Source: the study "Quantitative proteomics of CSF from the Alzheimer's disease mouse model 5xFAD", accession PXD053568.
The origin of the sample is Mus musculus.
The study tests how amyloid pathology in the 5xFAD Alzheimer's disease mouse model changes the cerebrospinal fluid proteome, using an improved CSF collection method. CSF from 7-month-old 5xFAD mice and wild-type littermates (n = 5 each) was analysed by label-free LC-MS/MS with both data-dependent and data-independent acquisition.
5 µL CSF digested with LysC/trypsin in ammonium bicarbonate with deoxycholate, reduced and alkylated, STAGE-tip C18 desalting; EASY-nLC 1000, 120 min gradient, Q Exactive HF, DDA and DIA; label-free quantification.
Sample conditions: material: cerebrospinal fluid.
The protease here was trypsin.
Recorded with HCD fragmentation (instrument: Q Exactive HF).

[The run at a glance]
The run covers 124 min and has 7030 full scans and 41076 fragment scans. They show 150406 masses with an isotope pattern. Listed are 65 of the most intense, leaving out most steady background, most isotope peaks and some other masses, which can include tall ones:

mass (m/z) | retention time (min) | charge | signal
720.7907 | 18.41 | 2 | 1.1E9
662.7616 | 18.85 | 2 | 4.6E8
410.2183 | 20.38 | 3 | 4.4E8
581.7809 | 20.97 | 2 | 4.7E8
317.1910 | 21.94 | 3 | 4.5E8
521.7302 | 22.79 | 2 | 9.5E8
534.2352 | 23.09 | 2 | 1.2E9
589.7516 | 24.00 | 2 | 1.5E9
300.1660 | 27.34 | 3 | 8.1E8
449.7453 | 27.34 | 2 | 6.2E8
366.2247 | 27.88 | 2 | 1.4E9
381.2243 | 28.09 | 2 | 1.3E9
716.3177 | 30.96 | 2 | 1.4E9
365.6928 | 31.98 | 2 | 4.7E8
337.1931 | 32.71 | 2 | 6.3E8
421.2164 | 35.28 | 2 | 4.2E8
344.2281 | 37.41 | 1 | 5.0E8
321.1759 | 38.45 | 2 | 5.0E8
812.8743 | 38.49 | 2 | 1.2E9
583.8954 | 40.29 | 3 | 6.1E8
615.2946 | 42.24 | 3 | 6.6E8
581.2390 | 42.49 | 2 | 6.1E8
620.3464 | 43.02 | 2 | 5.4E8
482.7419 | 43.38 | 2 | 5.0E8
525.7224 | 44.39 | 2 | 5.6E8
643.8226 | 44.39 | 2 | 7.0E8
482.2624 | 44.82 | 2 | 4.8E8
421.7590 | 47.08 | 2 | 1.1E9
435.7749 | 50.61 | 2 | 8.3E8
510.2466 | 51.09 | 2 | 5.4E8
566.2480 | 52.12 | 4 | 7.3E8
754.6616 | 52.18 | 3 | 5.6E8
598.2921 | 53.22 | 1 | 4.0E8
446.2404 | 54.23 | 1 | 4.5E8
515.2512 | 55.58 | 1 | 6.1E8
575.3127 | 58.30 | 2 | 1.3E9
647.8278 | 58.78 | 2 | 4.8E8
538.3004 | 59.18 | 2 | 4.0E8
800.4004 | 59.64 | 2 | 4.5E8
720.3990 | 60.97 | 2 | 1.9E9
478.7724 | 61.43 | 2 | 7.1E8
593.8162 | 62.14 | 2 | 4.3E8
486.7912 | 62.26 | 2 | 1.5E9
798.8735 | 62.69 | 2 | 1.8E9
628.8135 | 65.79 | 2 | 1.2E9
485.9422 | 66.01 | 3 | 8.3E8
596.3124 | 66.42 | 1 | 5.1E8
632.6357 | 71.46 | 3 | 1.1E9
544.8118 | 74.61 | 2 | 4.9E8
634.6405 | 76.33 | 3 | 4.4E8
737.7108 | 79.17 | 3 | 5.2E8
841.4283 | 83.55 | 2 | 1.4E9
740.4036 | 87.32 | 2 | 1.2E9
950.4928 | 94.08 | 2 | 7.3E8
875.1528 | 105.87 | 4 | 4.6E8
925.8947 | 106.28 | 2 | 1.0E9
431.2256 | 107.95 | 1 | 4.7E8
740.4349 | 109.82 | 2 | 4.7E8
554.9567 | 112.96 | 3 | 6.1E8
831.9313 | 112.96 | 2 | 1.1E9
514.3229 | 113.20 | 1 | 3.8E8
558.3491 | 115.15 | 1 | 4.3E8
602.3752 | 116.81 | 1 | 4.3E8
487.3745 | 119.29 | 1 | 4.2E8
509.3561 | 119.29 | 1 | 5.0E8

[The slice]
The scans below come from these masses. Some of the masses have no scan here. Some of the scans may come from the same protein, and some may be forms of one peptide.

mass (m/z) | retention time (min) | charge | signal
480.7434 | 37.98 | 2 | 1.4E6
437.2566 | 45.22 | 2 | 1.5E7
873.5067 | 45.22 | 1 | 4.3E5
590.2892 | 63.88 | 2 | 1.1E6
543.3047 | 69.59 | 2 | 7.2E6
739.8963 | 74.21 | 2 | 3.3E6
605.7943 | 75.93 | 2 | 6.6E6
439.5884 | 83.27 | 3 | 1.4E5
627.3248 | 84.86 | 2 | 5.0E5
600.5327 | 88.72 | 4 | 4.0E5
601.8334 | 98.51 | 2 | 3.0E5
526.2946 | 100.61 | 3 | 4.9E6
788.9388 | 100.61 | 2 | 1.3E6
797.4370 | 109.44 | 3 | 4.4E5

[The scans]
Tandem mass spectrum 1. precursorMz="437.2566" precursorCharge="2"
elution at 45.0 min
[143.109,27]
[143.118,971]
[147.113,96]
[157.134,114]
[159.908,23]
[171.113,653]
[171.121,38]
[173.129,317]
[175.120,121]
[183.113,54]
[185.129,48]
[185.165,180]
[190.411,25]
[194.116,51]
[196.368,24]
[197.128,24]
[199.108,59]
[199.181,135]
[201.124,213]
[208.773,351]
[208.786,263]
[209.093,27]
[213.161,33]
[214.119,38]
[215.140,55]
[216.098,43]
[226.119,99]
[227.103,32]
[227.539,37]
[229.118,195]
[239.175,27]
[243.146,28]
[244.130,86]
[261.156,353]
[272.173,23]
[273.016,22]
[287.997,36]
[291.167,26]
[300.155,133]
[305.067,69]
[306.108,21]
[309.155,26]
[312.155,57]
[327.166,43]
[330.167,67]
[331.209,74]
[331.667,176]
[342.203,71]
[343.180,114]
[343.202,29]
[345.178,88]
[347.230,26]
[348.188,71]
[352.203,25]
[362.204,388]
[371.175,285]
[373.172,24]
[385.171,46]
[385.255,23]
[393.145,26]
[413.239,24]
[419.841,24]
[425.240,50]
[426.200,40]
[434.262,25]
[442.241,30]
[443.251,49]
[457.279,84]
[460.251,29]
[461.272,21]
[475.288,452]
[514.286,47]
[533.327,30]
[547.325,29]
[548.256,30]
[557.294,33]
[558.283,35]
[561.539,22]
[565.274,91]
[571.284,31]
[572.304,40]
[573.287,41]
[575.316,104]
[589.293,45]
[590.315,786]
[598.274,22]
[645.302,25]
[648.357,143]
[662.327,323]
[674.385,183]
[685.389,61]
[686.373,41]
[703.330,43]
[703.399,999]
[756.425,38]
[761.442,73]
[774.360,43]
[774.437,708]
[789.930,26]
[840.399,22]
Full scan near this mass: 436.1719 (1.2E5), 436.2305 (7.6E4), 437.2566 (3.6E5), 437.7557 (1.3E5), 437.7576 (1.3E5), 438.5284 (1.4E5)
Matches: {"VAIDLTNK": "high, 99%"}
Peak identities: 147.11 y1 | 261.16 y2 | 362.20 y3 | 475.29 y4 | 590.32 y5 | 703.40 y6 | 352.20 y6++ | 774.44 y7 | 171.11 b2 | 243.15 y2-H2O | 244.13 y2-NH3 | 345.18 y3-NH3 | 457.28 y4-H2O | 572.30 y5-H2O | 573.29 y5-NH3 | 685.39 y6-H2O | 686.37 y6-NH3 | 343.20 y6-H2O++ | 756.43 y7-H2O | 143.12 a2 | 157.13 internal AI-CO | 185.13 internal AI | 197.13 internal LT-H2O | 201.12 internal ID-CO | 215.14 internal LT | 216.10 internal TN | 229.12 internal ID | 300.16 internal AID | 312.16 internal DLT-H2O | 330.17 internal DLT | 342.20 internal IDL | 413.24 internal AIDL | 443.25 internal IDLT

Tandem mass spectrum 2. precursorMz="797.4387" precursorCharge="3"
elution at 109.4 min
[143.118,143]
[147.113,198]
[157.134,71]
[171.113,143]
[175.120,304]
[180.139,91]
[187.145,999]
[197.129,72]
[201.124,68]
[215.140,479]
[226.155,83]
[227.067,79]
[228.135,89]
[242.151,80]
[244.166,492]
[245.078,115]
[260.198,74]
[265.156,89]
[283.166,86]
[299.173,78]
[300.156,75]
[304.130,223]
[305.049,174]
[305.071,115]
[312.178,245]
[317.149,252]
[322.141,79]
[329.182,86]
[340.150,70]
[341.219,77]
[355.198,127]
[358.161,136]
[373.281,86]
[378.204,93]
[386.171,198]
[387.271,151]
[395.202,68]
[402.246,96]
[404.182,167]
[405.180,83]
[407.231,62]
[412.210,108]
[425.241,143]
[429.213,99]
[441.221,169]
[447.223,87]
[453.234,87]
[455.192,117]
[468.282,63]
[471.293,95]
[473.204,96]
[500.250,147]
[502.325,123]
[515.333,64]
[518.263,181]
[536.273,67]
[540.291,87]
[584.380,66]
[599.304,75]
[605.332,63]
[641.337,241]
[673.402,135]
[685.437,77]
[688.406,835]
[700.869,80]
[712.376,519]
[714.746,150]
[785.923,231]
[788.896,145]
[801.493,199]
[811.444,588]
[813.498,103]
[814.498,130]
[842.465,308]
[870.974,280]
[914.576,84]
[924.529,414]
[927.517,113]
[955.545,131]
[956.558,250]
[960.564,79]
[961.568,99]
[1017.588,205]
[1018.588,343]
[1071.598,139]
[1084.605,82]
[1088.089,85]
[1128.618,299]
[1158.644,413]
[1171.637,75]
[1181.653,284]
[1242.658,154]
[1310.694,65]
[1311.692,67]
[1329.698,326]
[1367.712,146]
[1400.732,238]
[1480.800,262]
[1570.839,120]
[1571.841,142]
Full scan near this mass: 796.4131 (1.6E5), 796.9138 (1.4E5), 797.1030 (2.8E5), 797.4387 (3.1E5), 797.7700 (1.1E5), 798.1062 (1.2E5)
Matches: {"TIYSAIGIGLASNGFIVATVEHR picked at isotope +1": "high, 99%"}
Peak identities: 175.12 y1 | 312.18 y2 | 441.22 y3 | 540.29 y4 | 641.34 y5 | 712.38 y6 | 811.44 y7 | 924.53 y8 | 1071.60 y9 | 1128.62 y10 | 1242.66 y11 | 1329.70 y12 | 1400.73 y13 | 700.87 y13++ | 1570.84 y15 | 785.92 y15++ | 842.47 y16++ | 870.97 y17++ | 927.52 y18++ | 1088.09 y21++ | 215.14 b2 | 378.20 b3 | 536.27 b5 | 1311.69 y12-H2O | 197.13 b2-H2O | 447.22 b4-H2O | 518.26 b5-H2O | 187.15 a2 | 143.12 internal IG-CO | 171.11 internal IG | 201.12 internal TV | 228.14 internal GIG | 242.15 internal AIG | 304.13 internal YSA-H2O | 322.14 internal YSA | 329.18 internal SAIG | 341.22 internal IGIG | 1571.84 y15 M+1

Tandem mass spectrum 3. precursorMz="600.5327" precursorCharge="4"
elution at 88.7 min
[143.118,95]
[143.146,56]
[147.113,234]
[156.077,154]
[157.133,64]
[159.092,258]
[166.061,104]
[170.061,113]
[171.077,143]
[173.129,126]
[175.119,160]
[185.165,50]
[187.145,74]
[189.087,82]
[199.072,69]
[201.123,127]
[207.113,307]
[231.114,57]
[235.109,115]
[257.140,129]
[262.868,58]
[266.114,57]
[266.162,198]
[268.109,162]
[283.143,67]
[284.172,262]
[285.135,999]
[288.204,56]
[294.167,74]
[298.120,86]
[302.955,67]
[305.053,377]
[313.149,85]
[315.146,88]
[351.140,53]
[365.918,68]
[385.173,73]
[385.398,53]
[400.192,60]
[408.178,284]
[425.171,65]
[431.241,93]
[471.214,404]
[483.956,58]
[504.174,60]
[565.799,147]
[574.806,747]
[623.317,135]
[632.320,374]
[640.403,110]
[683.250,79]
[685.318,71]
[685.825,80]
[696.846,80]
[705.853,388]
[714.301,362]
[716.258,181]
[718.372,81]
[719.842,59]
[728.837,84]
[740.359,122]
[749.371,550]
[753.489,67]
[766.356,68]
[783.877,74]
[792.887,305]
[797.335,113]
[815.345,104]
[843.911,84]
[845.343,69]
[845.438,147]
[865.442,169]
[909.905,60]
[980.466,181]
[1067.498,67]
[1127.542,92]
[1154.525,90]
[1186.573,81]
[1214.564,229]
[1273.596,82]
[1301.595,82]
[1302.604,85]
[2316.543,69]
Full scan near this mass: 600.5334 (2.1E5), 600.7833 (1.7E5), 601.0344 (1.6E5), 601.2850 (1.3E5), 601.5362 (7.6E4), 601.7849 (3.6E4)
Matches: {"FHWQDTSSFDFRPSVMFHK": "high, 99%"}
Peak identities: 147.11 y1 | 284.17 y2 | 431.24 y3 | 845.44 y7 | 574.81 y9++ | 632.32 y10++ | 705.85 y11++ | 749.37 y12++ | 792.89 y13++ | 285.14 b2 | 471.21 b3 | 714.30 b5 | 815.35 b6 | 408.18 b6++ | 266.16 y2-H2O | 565.80 y9-H2O++ | 623.32 y10-H2O++ | 696.85 y11-H2O++ | 740.36 y12-H2O++ | 783.88 y13-H2O++ | 797.34 b6-H2O | 257.14 a2 | 171.08 internal TS-H2O | 189.09 internal TS | 207.11 internal SF-CO | 231.11 internal VM | 235.11 internal SF | 315.15 internal WQ | 159.09 imm W

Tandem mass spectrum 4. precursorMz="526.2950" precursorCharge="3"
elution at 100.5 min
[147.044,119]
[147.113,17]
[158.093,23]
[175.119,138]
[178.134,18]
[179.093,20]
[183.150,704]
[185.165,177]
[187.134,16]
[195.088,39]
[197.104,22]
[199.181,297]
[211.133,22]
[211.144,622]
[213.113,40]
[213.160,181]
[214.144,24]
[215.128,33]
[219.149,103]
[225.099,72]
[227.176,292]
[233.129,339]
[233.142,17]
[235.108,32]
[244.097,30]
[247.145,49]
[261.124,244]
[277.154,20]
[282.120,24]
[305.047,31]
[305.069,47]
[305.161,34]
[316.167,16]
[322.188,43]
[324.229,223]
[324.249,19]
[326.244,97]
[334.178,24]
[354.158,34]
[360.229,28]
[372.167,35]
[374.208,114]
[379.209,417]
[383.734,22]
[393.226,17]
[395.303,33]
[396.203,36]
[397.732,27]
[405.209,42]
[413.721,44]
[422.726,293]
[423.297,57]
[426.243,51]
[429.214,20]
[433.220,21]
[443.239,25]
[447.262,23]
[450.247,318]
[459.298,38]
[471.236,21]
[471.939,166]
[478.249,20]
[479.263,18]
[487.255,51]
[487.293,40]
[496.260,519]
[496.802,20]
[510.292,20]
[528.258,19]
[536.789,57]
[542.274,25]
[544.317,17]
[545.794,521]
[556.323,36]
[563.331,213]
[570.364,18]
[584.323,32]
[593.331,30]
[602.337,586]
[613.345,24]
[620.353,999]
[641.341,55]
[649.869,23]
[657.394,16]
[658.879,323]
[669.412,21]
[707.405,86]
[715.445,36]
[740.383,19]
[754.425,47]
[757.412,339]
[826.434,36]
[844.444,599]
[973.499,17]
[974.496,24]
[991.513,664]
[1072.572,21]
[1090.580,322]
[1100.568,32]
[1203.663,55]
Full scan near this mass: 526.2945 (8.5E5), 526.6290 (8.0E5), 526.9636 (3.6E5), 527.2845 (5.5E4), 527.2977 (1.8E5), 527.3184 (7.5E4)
Matches: {"YPLIVFSHGLGAFR": "high, 99%"}
Peak identities: 175.12 y1 | 322.19 y2 | 393.23 y3 | 450.25 y4 | 563.33 y5 | 620.35 y6 | 757.41 y7 | 379.21 y7++ | 844.44 y8 | 422.73 y8++ | 991.51 y9 | 496.26 y9++ | 1090.58 y10 | 545.79 y10++ | 1203.66 y11 | 602.34 y11++ | 658.88 y12++ | 707.41 y13++ | 471.94 y13+++ | 261.12 b2 | 374.21 b3 | 487.29 b4 | 479.26 b8++ | 158.09 y1-NH3 | 305.16 y2-NH3 | 433.22 y4-NH3 | 740.38 y7-NH3 | 826.43 y8-H2O | 413.72 y8-H2O++ | 973.50 y9-H2O | 487.26 y9-H2O++ | 1072.57 y10-H2O | 536.79 y10-H2O++ | 593.33 y11-H2O++ | 649.87 y12-H2O++ | 233.13 a2 | 459.30 a4 | 183.15 internal PL-CO | 185.17 internal IV-CO | 195.09 internal HG | 197.10 internal SH-CO | 199.18 internal LI-CO | 211.14 internal PL | 213.16 internal IV | 219.15 internal VF-CO | 225.10 internal SH | 227.18 internal LI | 235.11 internal FS | 247.15 internal VF | 282.12 internal SHG | 316.17 internal VFS-H2O | 324.23 internal PLI | 326.24 internal LIV | 334.18 internal VFS | 354.16 internal FSH-H2O | 360.23 internal IVF | 372.17 internal FSH | 423.30 internal PLIV | 447.26 internal IVFS | 471.24 internal VFSH | 570.36 internal PLIVF | 657.39 internal PLIVFS

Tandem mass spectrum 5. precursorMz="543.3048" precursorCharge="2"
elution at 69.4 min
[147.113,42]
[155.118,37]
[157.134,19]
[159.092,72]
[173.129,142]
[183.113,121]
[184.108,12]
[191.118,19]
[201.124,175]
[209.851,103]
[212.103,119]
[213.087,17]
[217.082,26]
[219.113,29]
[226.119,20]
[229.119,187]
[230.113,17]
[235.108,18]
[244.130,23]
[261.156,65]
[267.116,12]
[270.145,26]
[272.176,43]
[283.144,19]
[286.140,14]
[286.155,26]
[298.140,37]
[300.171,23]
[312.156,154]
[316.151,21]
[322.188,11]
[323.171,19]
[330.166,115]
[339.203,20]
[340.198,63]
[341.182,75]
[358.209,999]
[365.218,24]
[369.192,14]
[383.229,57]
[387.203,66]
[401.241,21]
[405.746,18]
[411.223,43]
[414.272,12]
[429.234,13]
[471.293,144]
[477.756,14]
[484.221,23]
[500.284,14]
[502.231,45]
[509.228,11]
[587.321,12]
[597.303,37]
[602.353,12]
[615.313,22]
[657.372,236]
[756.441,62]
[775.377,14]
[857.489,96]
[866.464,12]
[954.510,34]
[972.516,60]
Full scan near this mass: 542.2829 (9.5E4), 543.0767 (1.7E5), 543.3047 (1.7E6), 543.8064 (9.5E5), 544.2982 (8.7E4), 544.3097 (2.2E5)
Matches: {"LDTVWIPNK": "high, 99%"}
Peak identities: 147.11 y1 | 261.16 y2 | 358.21 y3 | 471.29 y4 | 657.37 y5 | 756.44 y6 | 857.49 y7 | 972.52 y8 | 229.12 b2 | 330.17 b3 | 429.23 b4 | 615.31 b5 | 244.13 y2-NH3 | 340.20 y3-H2O | 341.18 y3-NH3 | 954.51 y8-H2O | 477.76 y8-H2O++ | 312.16 b3-H2O | 411.22 b4-H2O | 597.30 b5-H2O | 201.12 a2 | 401.24 a4 | 587.32 a5 | 184.11 internal PN-CO | 212.10 internal PN | 217.08 internal DT | 272.18 internal WI-CO | 286.16 internal VW | 298.14 internal DTV-H2O | 300.17 internal WI | 316.15 internal DTV | 369.19 internal TVW-H2O | 387.20 internal TVW | 500.28 internal TVWI | 502.23 internal DTVW | 159.09 imm W

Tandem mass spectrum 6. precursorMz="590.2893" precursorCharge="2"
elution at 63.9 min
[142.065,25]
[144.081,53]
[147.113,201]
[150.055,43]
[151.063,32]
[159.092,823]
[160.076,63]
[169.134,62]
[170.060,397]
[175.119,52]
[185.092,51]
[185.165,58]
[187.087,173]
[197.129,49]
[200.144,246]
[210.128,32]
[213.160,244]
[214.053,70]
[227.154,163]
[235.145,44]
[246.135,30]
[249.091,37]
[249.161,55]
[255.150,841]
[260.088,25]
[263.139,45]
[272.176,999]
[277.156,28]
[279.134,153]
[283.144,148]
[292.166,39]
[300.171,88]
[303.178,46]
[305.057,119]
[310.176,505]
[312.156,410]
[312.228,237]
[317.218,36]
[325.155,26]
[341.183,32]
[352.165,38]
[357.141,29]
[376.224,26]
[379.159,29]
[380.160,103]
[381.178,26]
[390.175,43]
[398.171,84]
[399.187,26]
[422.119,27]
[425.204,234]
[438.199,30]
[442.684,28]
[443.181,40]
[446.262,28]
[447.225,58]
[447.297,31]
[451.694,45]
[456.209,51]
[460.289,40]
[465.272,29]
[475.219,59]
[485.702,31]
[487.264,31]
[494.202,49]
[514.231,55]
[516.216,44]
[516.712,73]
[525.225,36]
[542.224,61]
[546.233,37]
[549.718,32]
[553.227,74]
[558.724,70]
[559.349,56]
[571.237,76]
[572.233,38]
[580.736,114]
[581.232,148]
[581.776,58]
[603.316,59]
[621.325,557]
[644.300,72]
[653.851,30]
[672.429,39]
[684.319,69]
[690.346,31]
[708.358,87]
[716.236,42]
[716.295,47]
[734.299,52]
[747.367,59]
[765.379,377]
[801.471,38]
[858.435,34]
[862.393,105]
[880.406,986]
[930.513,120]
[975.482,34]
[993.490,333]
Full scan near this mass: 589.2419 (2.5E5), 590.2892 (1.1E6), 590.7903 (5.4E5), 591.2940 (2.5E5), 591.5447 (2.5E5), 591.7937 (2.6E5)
Matches: {"WLDGSPVDYK": "high, 99%"}
Peak identities: 147.11 y1 | 310.18 y2 | 425.20 y3 | 621.33 y5 | 708.36 y6 | 765.38 y7 | 880.41 y8 | 993.49 y9 | 300.17 b2 | 292.17 y2-H2O | 603.32 y5-H2O | 690.35 y6-H2O | 747.37 y7-H2O | 862.39 y8-H2O | 975.48 y9-H2O | 272.18 a2 | 581.78 precursor-NH3++ | 169.13 internal PV-CO | 185.09 internal SP | 197.13 internal PV | 260.09 internal DGS | 312.16 internal PVD | 341.18 internal GSPV | 357.14 internal DGSP | 399.19 internal SPVD | 475.22 internal PVDY | 159.09 imm W
Likely also present: TM[+15.9949]EEILEGLK (2+, m/z 589.80): 249.09 b2 | 317.22 y3 | 446.26 y4 | 559.35 y5 | 672.43 y6 | 801.47 y7 | 930.51 y8

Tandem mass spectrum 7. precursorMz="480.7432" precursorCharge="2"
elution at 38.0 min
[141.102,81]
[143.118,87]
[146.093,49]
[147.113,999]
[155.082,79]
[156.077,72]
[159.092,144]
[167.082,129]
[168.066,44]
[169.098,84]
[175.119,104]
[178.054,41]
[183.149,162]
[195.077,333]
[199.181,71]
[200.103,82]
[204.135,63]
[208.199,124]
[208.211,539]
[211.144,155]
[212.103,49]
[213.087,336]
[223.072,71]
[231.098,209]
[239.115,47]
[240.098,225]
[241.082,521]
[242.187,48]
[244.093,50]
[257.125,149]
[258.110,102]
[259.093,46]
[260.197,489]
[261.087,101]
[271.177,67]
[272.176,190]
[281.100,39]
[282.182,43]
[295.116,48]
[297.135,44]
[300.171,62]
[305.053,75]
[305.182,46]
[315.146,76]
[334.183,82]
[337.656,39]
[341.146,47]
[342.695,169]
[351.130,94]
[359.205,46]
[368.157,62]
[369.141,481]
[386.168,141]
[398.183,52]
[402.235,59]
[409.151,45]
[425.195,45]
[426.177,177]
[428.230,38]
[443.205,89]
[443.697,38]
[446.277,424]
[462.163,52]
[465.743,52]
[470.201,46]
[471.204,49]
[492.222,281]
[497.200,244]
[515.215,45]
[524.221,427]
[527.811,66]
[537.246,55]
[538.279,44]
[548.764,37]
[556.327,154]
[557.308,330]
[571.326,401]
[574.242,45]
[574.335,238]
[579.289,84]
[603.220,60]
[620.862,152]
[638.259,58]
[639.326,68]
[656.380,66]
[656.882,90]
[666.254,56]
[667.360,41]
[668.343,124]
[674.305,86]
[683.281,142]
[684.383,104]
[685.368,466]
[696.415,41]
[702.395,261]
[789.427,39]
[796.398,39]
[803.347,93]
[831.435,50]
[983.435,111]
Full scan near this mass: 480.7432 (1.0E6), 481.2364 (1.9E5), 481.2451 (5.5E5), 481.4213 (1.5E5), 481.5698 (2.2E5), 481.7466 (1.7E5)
Matches: {"EEQQWIK": "high, 99%"}
Peak identities: 147.11 y1 | 260.20 y2 | 446.28 y3 | 574.34 y4 | 702.40 y5 | 831.44 y6 | 259.09 b2 | 515.22 b4 | 242.19 y2-H2O | 556.33 y4-H2O | 557.31 y4-NH3 | 685.37 y5-NH3 | 241.08 b2-H2O | 369.14 b3-H2O | 497.20 b4-H2O | 683.28 b5-H2O | 231.10 a2 | 368.16 internal EQQ-H2O | 386.17 internal EQQ | 428.23 internal QWI | 443.21 internal QQW | 159.09 imm W
Likely also present: APLIPM[+15.9949]EHC[+57.0215]TTR (3+, m/z 481.24): 169.10 b2 | 175.12 y1 | 282.18 b3 | 537.25 y4 | 674.31 y5 | 803.35 y6

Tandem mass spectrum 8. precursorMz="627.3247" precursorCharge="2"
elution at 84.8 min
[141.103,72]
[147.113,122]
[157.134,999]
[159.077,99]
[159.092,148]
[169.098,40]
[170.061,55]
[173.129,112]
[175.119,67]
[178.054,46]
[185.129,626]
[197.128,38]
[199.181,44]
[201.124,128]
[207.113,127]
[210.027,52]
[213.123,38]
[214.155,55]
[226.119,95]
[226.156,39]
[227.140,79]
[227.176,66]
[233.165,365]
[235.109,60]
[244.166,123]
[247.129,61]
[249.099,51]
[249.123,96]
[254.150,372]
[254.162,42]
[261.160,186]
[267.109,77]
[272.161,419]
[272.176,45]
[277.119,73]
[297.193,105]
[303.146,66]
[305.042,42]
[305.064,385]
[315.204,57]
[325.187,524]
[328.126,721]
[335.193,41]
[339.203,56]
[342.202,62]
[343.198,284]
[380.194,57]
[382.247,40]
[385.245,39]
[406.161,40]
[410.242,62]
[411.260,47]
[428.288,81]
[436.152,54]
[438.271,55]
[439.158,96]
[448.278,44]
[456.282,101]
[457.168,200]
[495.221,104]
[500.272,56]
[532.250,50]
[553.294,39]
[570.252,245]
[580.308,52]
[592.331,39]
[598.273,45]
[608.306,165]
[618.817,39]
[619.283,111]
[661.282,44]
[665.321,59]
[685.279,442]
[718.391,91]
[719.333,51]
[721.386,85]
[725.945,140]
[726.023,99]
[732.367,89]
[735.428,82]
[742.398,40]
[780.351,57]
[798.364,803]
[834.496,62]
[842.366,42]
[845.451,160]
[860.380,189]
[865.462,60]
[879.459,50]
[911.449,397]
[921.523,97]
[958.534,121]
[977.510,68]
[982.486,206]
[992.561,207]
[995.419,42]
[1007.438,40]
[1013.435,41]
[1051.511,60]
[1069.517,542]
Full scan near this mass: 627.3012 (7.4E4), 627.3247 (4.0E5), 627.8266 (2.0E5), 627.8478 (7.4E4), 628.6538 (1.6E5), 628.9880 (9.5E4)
Matches: {"ALSAILDIEHGD": "high, 99%"}
Peak identities: 328.13 y3 | 457.17 y4 | 570.25 y5 | 685.28 y6 | 798.36 y7 | 911.45 y8 | 982.49 y9 | 1069.52 y10 | 185.13 b2 | 272.16 b3 | 343.20 b4 | 456.28 b5 | 439.16 y4-H2O | 780.35 y7-H2O | 1051.51 y10-H2O | 254.15 b3-H2O | 325.19 b4-H2O | 438.27 b5-H2O | 157.13 a2 | 244.17 a3 | 315.20 a4 | 428.29 a5 | 159.08 internal SA | 173.13 internal LS-CO | 199.18 internal IL-CO | 201.12 internal LS | 227.18 internal IL | 249.10 internal EH-H2O | 267.11 internal EH | 342.20 internal ILD | 380.19 internal IEH | 385.25 internal LSAI | 495.22 internal DIEH

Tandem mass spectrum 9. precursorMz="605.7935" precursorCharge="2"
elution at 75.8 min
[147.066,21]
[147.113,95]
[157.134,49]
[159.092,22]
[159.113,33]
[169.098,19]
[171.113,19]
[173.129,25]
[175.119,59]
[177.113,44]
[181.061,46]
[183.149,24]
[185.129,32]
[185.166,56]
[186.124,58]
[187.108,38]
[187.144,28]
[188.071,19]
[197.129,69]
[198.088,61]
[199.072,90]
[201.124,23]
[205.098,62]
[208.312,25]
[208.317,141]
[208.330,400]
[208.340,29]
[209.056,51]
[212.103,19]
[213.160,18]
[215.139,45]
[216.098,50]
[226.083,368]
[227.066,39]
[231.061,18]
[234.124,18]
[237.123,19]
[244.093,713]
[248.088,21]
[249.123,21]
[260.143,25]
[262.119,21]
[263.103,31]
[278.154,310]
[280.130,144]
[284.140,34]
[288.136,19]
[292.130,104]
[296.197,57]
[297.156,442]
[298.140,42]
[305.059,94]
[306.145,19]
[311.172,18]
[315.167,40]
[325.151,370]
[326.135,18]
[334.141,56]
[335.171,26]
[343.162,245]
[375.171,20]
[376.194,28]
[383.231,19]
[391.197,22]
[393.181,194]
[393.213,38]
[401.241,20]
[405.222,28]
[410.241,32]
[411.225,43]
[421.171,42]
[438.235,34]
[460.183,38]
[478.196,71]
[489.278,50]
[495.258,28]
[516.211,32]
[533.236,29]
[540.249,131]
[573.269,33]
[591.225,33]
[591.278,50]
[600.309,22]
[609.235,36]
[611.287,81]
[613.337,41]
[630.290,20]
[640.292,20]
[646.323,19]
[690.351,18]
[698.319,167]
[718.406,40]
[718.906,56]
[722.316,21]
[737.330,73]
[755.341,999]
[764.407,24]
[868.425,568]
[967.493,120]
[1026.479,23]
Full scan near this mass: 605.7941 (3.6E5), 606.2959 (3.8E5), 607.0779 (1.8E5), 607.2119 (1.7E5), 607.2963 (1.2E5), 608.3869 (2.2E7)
Matches: {"ENVLGSAFDMK": "high, 99%"}
Peak identities: 147.11 y1 | 278.15 y2 | 393.18 y3 | 540.25 y4 | 611.29 y5 | 306.15 y5++ | 698.32 y6 | 755.34 y7 | 868.43 y8 | 967.49 y9 | 244.09 b2 | 343.16 b3 | 260.14 y2-H2O | 375.17 y3-H2O | 737.33 y7-H2O | 226.08 b2-H2O | 227.07 b2-NH3 | 325.15 b3-H2O | 326.14 b3-NH3 | 438.24 b4-H2O | 495.26 b5-H2O | 216.10 a2 | 315.17 a3 | 171.11 internal LG | 185.17 internal VL-CO | 213.16 internal VL | 263.10 internal FD | 334.14 internal AFD | 421.17 internal SAFD

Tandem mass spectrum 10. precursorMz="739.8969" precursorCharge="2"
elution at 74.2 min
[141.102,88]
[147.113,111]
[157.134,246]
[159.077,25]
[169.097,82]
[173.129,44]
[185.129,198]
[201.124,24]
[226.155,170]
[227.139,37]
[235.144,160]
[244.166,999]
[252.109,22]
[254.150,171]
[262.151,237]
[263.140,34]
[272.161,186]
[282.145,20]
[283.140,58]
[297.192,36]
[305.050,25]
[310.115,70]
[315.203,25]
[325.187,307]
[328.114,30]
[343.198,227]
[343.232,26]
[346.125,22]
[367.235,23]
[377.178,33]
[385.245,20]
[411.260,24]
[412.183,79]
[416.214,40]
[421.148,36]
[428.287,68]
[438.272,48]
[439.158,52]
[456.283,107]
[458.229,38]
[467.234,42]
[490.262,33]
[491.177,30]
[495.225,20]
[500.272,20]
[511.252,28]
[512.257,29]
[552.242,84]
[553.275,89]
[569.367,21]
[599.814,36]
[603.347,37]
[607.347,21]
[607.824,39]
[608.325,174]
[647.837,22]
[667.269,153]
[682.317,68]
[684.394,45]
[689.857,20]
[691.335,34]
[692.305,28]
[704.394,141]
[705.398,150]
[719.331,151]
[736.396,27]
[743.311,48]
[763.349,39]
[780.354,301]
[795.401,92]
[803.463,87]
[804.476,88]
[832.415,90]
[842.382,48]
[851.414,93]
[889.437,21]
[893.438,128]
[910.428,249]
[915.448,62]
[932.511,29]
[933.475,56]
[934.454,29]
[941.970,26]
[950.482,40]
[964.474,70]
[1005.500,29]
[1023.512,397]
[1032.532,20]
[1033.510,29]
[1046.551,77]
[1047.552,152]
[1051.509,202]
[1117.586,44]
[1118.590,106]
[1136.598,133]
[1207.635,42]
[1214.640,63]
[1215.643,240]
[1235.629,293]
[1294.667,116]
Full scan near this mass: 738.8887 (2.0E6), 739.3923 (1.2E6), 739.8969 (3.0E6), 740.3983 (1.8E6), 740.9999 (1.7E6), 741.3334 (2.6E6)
Relative to scan 8, this peptide measures about 225.14 Da heavier. Recurring here: that scan's b2, b3, b4 and b5. Shifted by that mass: that scan's y3 to 553.28 (y5 here), y4 to 682.32 (y6 here), y5 to 795.40 (y7 here), y6 to 910.43 (y8 here), y7 to 1023.51 (y9 here).
Matches: {"ALSAILDIEHGDPK": "high, 99%"}
Peak identities: 147.11 y1 | 244.17 y2 | 416.21 y4 | 553.28 y5 | 682.32 y6 | 795.40 y7 | 910.43 y8 | 1023.51 y9 | 512.26 y9++ | 1136.60 y10 | 1207.64 y11 | 1294.67 y12 | 647.84 y12++ | 185.13 b2 | 272.16 b3 | 343.20 b4 | 456.28 b5 | 569.37 b6 | 684.39 b7 | 1235.63 b12 | 226.16 y2-H2O | 227.14 y2-NH3 | 1005.50 y9-H2O | 1118.59 y10-H2O | 254.15 b3-H2O | 325.19 b4-H2O | 438.27 b5-H2O | 157.13 a2 | 315.20 a4 | 428.29 a5 | 159.08 internal SA | 173.13 internal LS-CO | 201.12 internal LS | 310.12 internal HGD | 385.25 internal LSAI | 439.16 internal EHGD
Likely also present: VYPANEVTLLDSR (2+, m/z 738.89): 262.15 y2 | 263.14 b2 | 377.18 y3 | 490.26 y4 | 603.35 y5 | 704.39 y6 | 803.46 y7 | 932.51 y8 | 1046.55 y9 | 1117.59 y10 | 1214.64 y11

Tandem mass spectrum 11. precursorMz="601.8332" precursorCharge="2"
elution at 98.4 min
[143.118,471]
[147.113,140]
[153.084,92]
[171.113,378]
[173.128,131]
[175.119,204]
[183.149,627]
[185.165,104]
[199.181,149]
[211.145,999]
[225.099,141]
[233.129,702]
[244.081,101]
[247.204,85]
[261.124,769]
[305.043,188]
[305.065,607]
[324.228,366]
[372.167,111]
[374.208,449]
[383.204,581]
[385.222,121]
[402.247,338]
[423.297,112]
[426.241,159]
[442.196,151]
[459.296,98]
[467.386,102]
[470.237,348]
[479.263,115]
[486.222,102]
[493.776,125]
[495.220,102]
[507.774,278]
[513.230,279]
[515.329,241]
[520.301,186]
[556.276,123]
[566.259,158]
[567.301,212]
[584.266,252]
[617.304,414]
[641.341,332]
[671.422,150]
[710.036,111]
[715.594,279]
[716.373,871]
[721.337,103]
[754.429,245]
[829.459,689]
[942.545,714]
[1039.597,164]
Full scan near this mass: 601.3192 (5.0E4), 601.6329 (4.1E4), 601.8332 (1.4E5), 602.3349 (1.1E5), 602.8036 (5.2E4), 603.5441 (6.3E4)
Against scan 4, the neutral mass is about 374.21 Da lighter. The peaks in common include that scan's b2, b3 and b8++. Moved by the same mass: scan 4's y7 to 383.20 (y4 here), y8 to 470.24 (y5 here), y9 to 617.30 (y6 here), y10 to 716.37 (y7 here), y11 to 829.46 (y8 here).
Matches: {"YPLIVFSHGLG": "high, 99%"}
Peak identities: 383.20 y4 | 470.24 y5 | 617.30 y6 | 716.37 y7 | 829.46 y8 | 942.55 y9 | 1039.60 y10 | 520.30 y10++ | 261.12 b2 | 374.21 b3 | 479.26 b8++ | 507.77 b9++ | 171.11 y2-H2O | 233.13 a2 | 183.15 internal PL-CO | 211.15 internal PL | 225.10 internal SH | 324.23 internal PLI | 372.17 internal FSH | 423.30 internal PLIV

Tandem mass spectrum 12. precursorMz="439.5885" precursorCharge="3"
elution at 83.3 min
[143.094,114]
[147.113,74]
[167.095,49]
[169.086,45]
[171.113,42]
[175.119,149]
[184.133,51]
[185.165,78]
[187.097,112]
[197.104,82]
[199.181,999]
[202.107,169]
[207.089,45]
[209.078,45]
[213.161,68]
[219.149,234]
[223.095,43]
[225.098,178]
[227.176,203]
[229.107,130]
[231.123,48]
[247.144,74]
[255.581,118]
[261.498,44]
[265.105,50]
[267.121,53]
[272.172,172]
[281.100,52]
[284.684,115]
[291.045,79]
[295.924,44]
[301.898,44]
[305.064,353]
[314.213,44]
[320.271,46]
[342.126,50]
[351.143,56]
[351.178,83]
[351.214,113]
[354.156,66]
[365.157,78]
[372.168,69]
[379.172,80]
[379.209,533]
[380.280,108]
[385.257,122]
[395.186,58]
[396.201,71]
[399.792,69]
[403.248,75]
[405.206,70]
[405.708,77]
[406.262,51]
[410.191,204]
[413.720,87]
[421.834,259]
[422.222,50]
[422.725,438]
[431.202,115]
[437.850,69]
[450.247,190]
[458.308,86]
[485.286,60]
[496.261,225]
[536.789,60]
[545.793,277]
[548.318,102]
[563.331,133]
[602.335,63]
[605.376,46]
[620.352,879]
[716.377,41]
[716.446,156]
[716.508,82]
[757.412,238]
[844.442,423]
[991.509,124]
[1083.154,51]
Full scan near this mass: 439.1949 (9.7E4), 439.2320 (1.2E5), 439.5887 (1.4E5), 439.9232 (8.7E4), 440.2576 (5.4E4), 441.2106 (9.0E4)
Relative to scan 4, the neutral mass is about 260.12 Da lighter. The peaks in common include scan 4's y7, y7++, y8, y8++, y9, y9++, y10++ and y11++. Shifted by that mass: scan 4's b4 to 227.18 (b2 here).
Matches: {"LIVFSHGLGAFR": "high, 99%"}
Peak identities: 175.12 y1 | 450.25 y4 | 563.33 y5 | 620.35 y6 | 757.41 y7 | 379.21 y7++ | 844.44 y8 | 422.73 y8++ | 991.51 y9 | 496.26 y9++ | 545.79 y10++ | 602.34 y11++ | 227.18 b2 | 413.72 y8-H2O++ | 536.79 y10-H2O++ | 199.18 a2 | 171.11 internal GL | 185.17 internal IV-CO | 197.10 internal SH-CO | 207.09 internal SH-H2O | 213.16 internal IV | 219.15 internal VF-CO | 225.10 internal SH | 247.14 internal VF | 354.16 internal FSH-H2O | 372.17 internal FSH

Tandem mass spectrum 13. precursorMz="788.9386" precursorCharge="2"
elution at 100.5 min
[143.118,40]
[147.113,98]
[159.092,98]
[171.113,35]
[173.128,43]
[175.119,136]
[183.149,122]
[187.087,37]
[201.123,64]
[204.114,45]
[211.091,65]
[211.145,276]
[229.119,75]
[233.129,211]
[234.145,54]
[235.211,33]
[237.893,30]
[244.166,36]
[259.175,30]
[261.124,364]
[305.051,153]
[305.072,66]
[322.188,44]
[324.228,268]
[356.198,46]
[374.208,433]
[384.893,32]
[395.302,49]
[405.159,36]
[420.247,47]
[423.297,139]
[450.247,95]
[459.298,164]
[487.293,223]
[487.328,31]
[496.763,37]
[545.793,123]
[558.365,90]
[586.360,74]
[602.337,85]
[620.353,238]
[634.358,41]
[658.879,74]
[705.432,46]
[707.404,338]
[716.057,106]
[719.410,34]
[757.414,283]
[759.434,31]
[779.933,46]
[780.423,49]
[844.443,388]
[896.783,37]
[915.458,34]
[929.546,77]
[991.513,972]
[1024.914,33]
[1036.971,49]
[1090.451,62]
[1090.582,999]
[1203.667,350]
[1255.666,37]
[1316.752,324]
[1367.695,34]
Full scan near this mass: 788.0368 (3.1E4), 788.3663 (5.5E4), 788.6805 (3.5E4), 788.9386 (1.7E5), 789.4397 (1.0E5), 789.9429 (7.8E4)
Same neutral mass as scan 4, at another charge and at about the same time. Shared peaks include scan 4's y8, y9, y10, y10++, y11, y11++, y12++ and y13++.
Matches: {"YPLIVFSHGLGAFR": "high, 99%"}
Peak identities: 175.12 y1 | 322.19 y2 | 450.25 y4 | 620.35 y6 | 757.41 y7 | 844.44 y8 | 991.51 y9 | 1090.58 y10 | 545.79 y10++ | 1203.67 y11 | 602.34 y11++ | 1316.75 y12 | 658.88 y12++ | 707.40 y13++ | 261.12 b2 | 374.21 b3 | 487.29 b4 | 586.36 b5 | 356.20 b3-H2O | 233.13 a2 | 459.30 a4 | 558.37 a5 | 779.93 precursor-H2O++ | 780.42 precursor-NH3++ | 143.12 internal GL-CO | 171.11 internal GL | 183.15 internal PL-CO | 211.15 internal PL | 324.23 internal PLI | 423.30 internal PLIV

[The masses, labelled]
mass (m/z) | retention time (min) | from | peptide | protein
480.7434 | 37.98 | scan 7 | EEQQWIK | Colec12
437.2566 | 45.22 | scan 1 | VAIDLTNK | Pla2g7
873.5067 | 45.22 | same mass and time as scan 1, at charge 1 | VAIDLTNK | Pla2g7
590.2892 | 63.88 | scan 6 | WLDGSPVDYK | Colec12
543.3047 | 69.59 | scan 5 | LDTVWIPNK | Pla2g7
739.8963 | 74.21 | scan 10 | ALSAILDIEHGDPK | Pla2g7
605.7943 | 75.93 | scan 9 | ENVLGSAFDMK | Pla2g7
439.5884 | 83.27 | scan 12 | LIVFSHGLGAFR | Pla2g7
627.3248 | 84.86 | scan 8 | ALSAILDIEHGD | Pla2g7
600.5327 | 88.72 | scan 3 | FHWQDTSSFDFRPSVMFHK | Pla2g7
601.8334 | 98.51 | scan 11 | YPLIVFSHGLG | Pla2g7
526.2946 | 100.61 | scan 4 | YPLIVFSHGLGAFR | Pla2g7
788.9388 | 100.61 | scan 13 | YPLIVFSHGLGAFR | Pla2g7
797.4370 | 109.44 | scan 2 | TIYSAIGIGLASNGFIVATVEHR picked at isotope +1 | Pla2g7

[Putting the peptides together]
- Scans 1, 2, 3, 4, 5, 8, 9, 10, 11, 12 and 13: 10 peptides of Platelet-activating factor acetylhydrolase (Pla2g7, Q60963). These scans cover residues 22-40, 92-100, 143-179, 231-255 and 378-385 of its 440 residues.
- Scans 6 and 7: 2 peptides of Collectin-12 (Colec12, Q8K4Q8). These scans cover residues 649-655 and 679-688 of its 742 residues.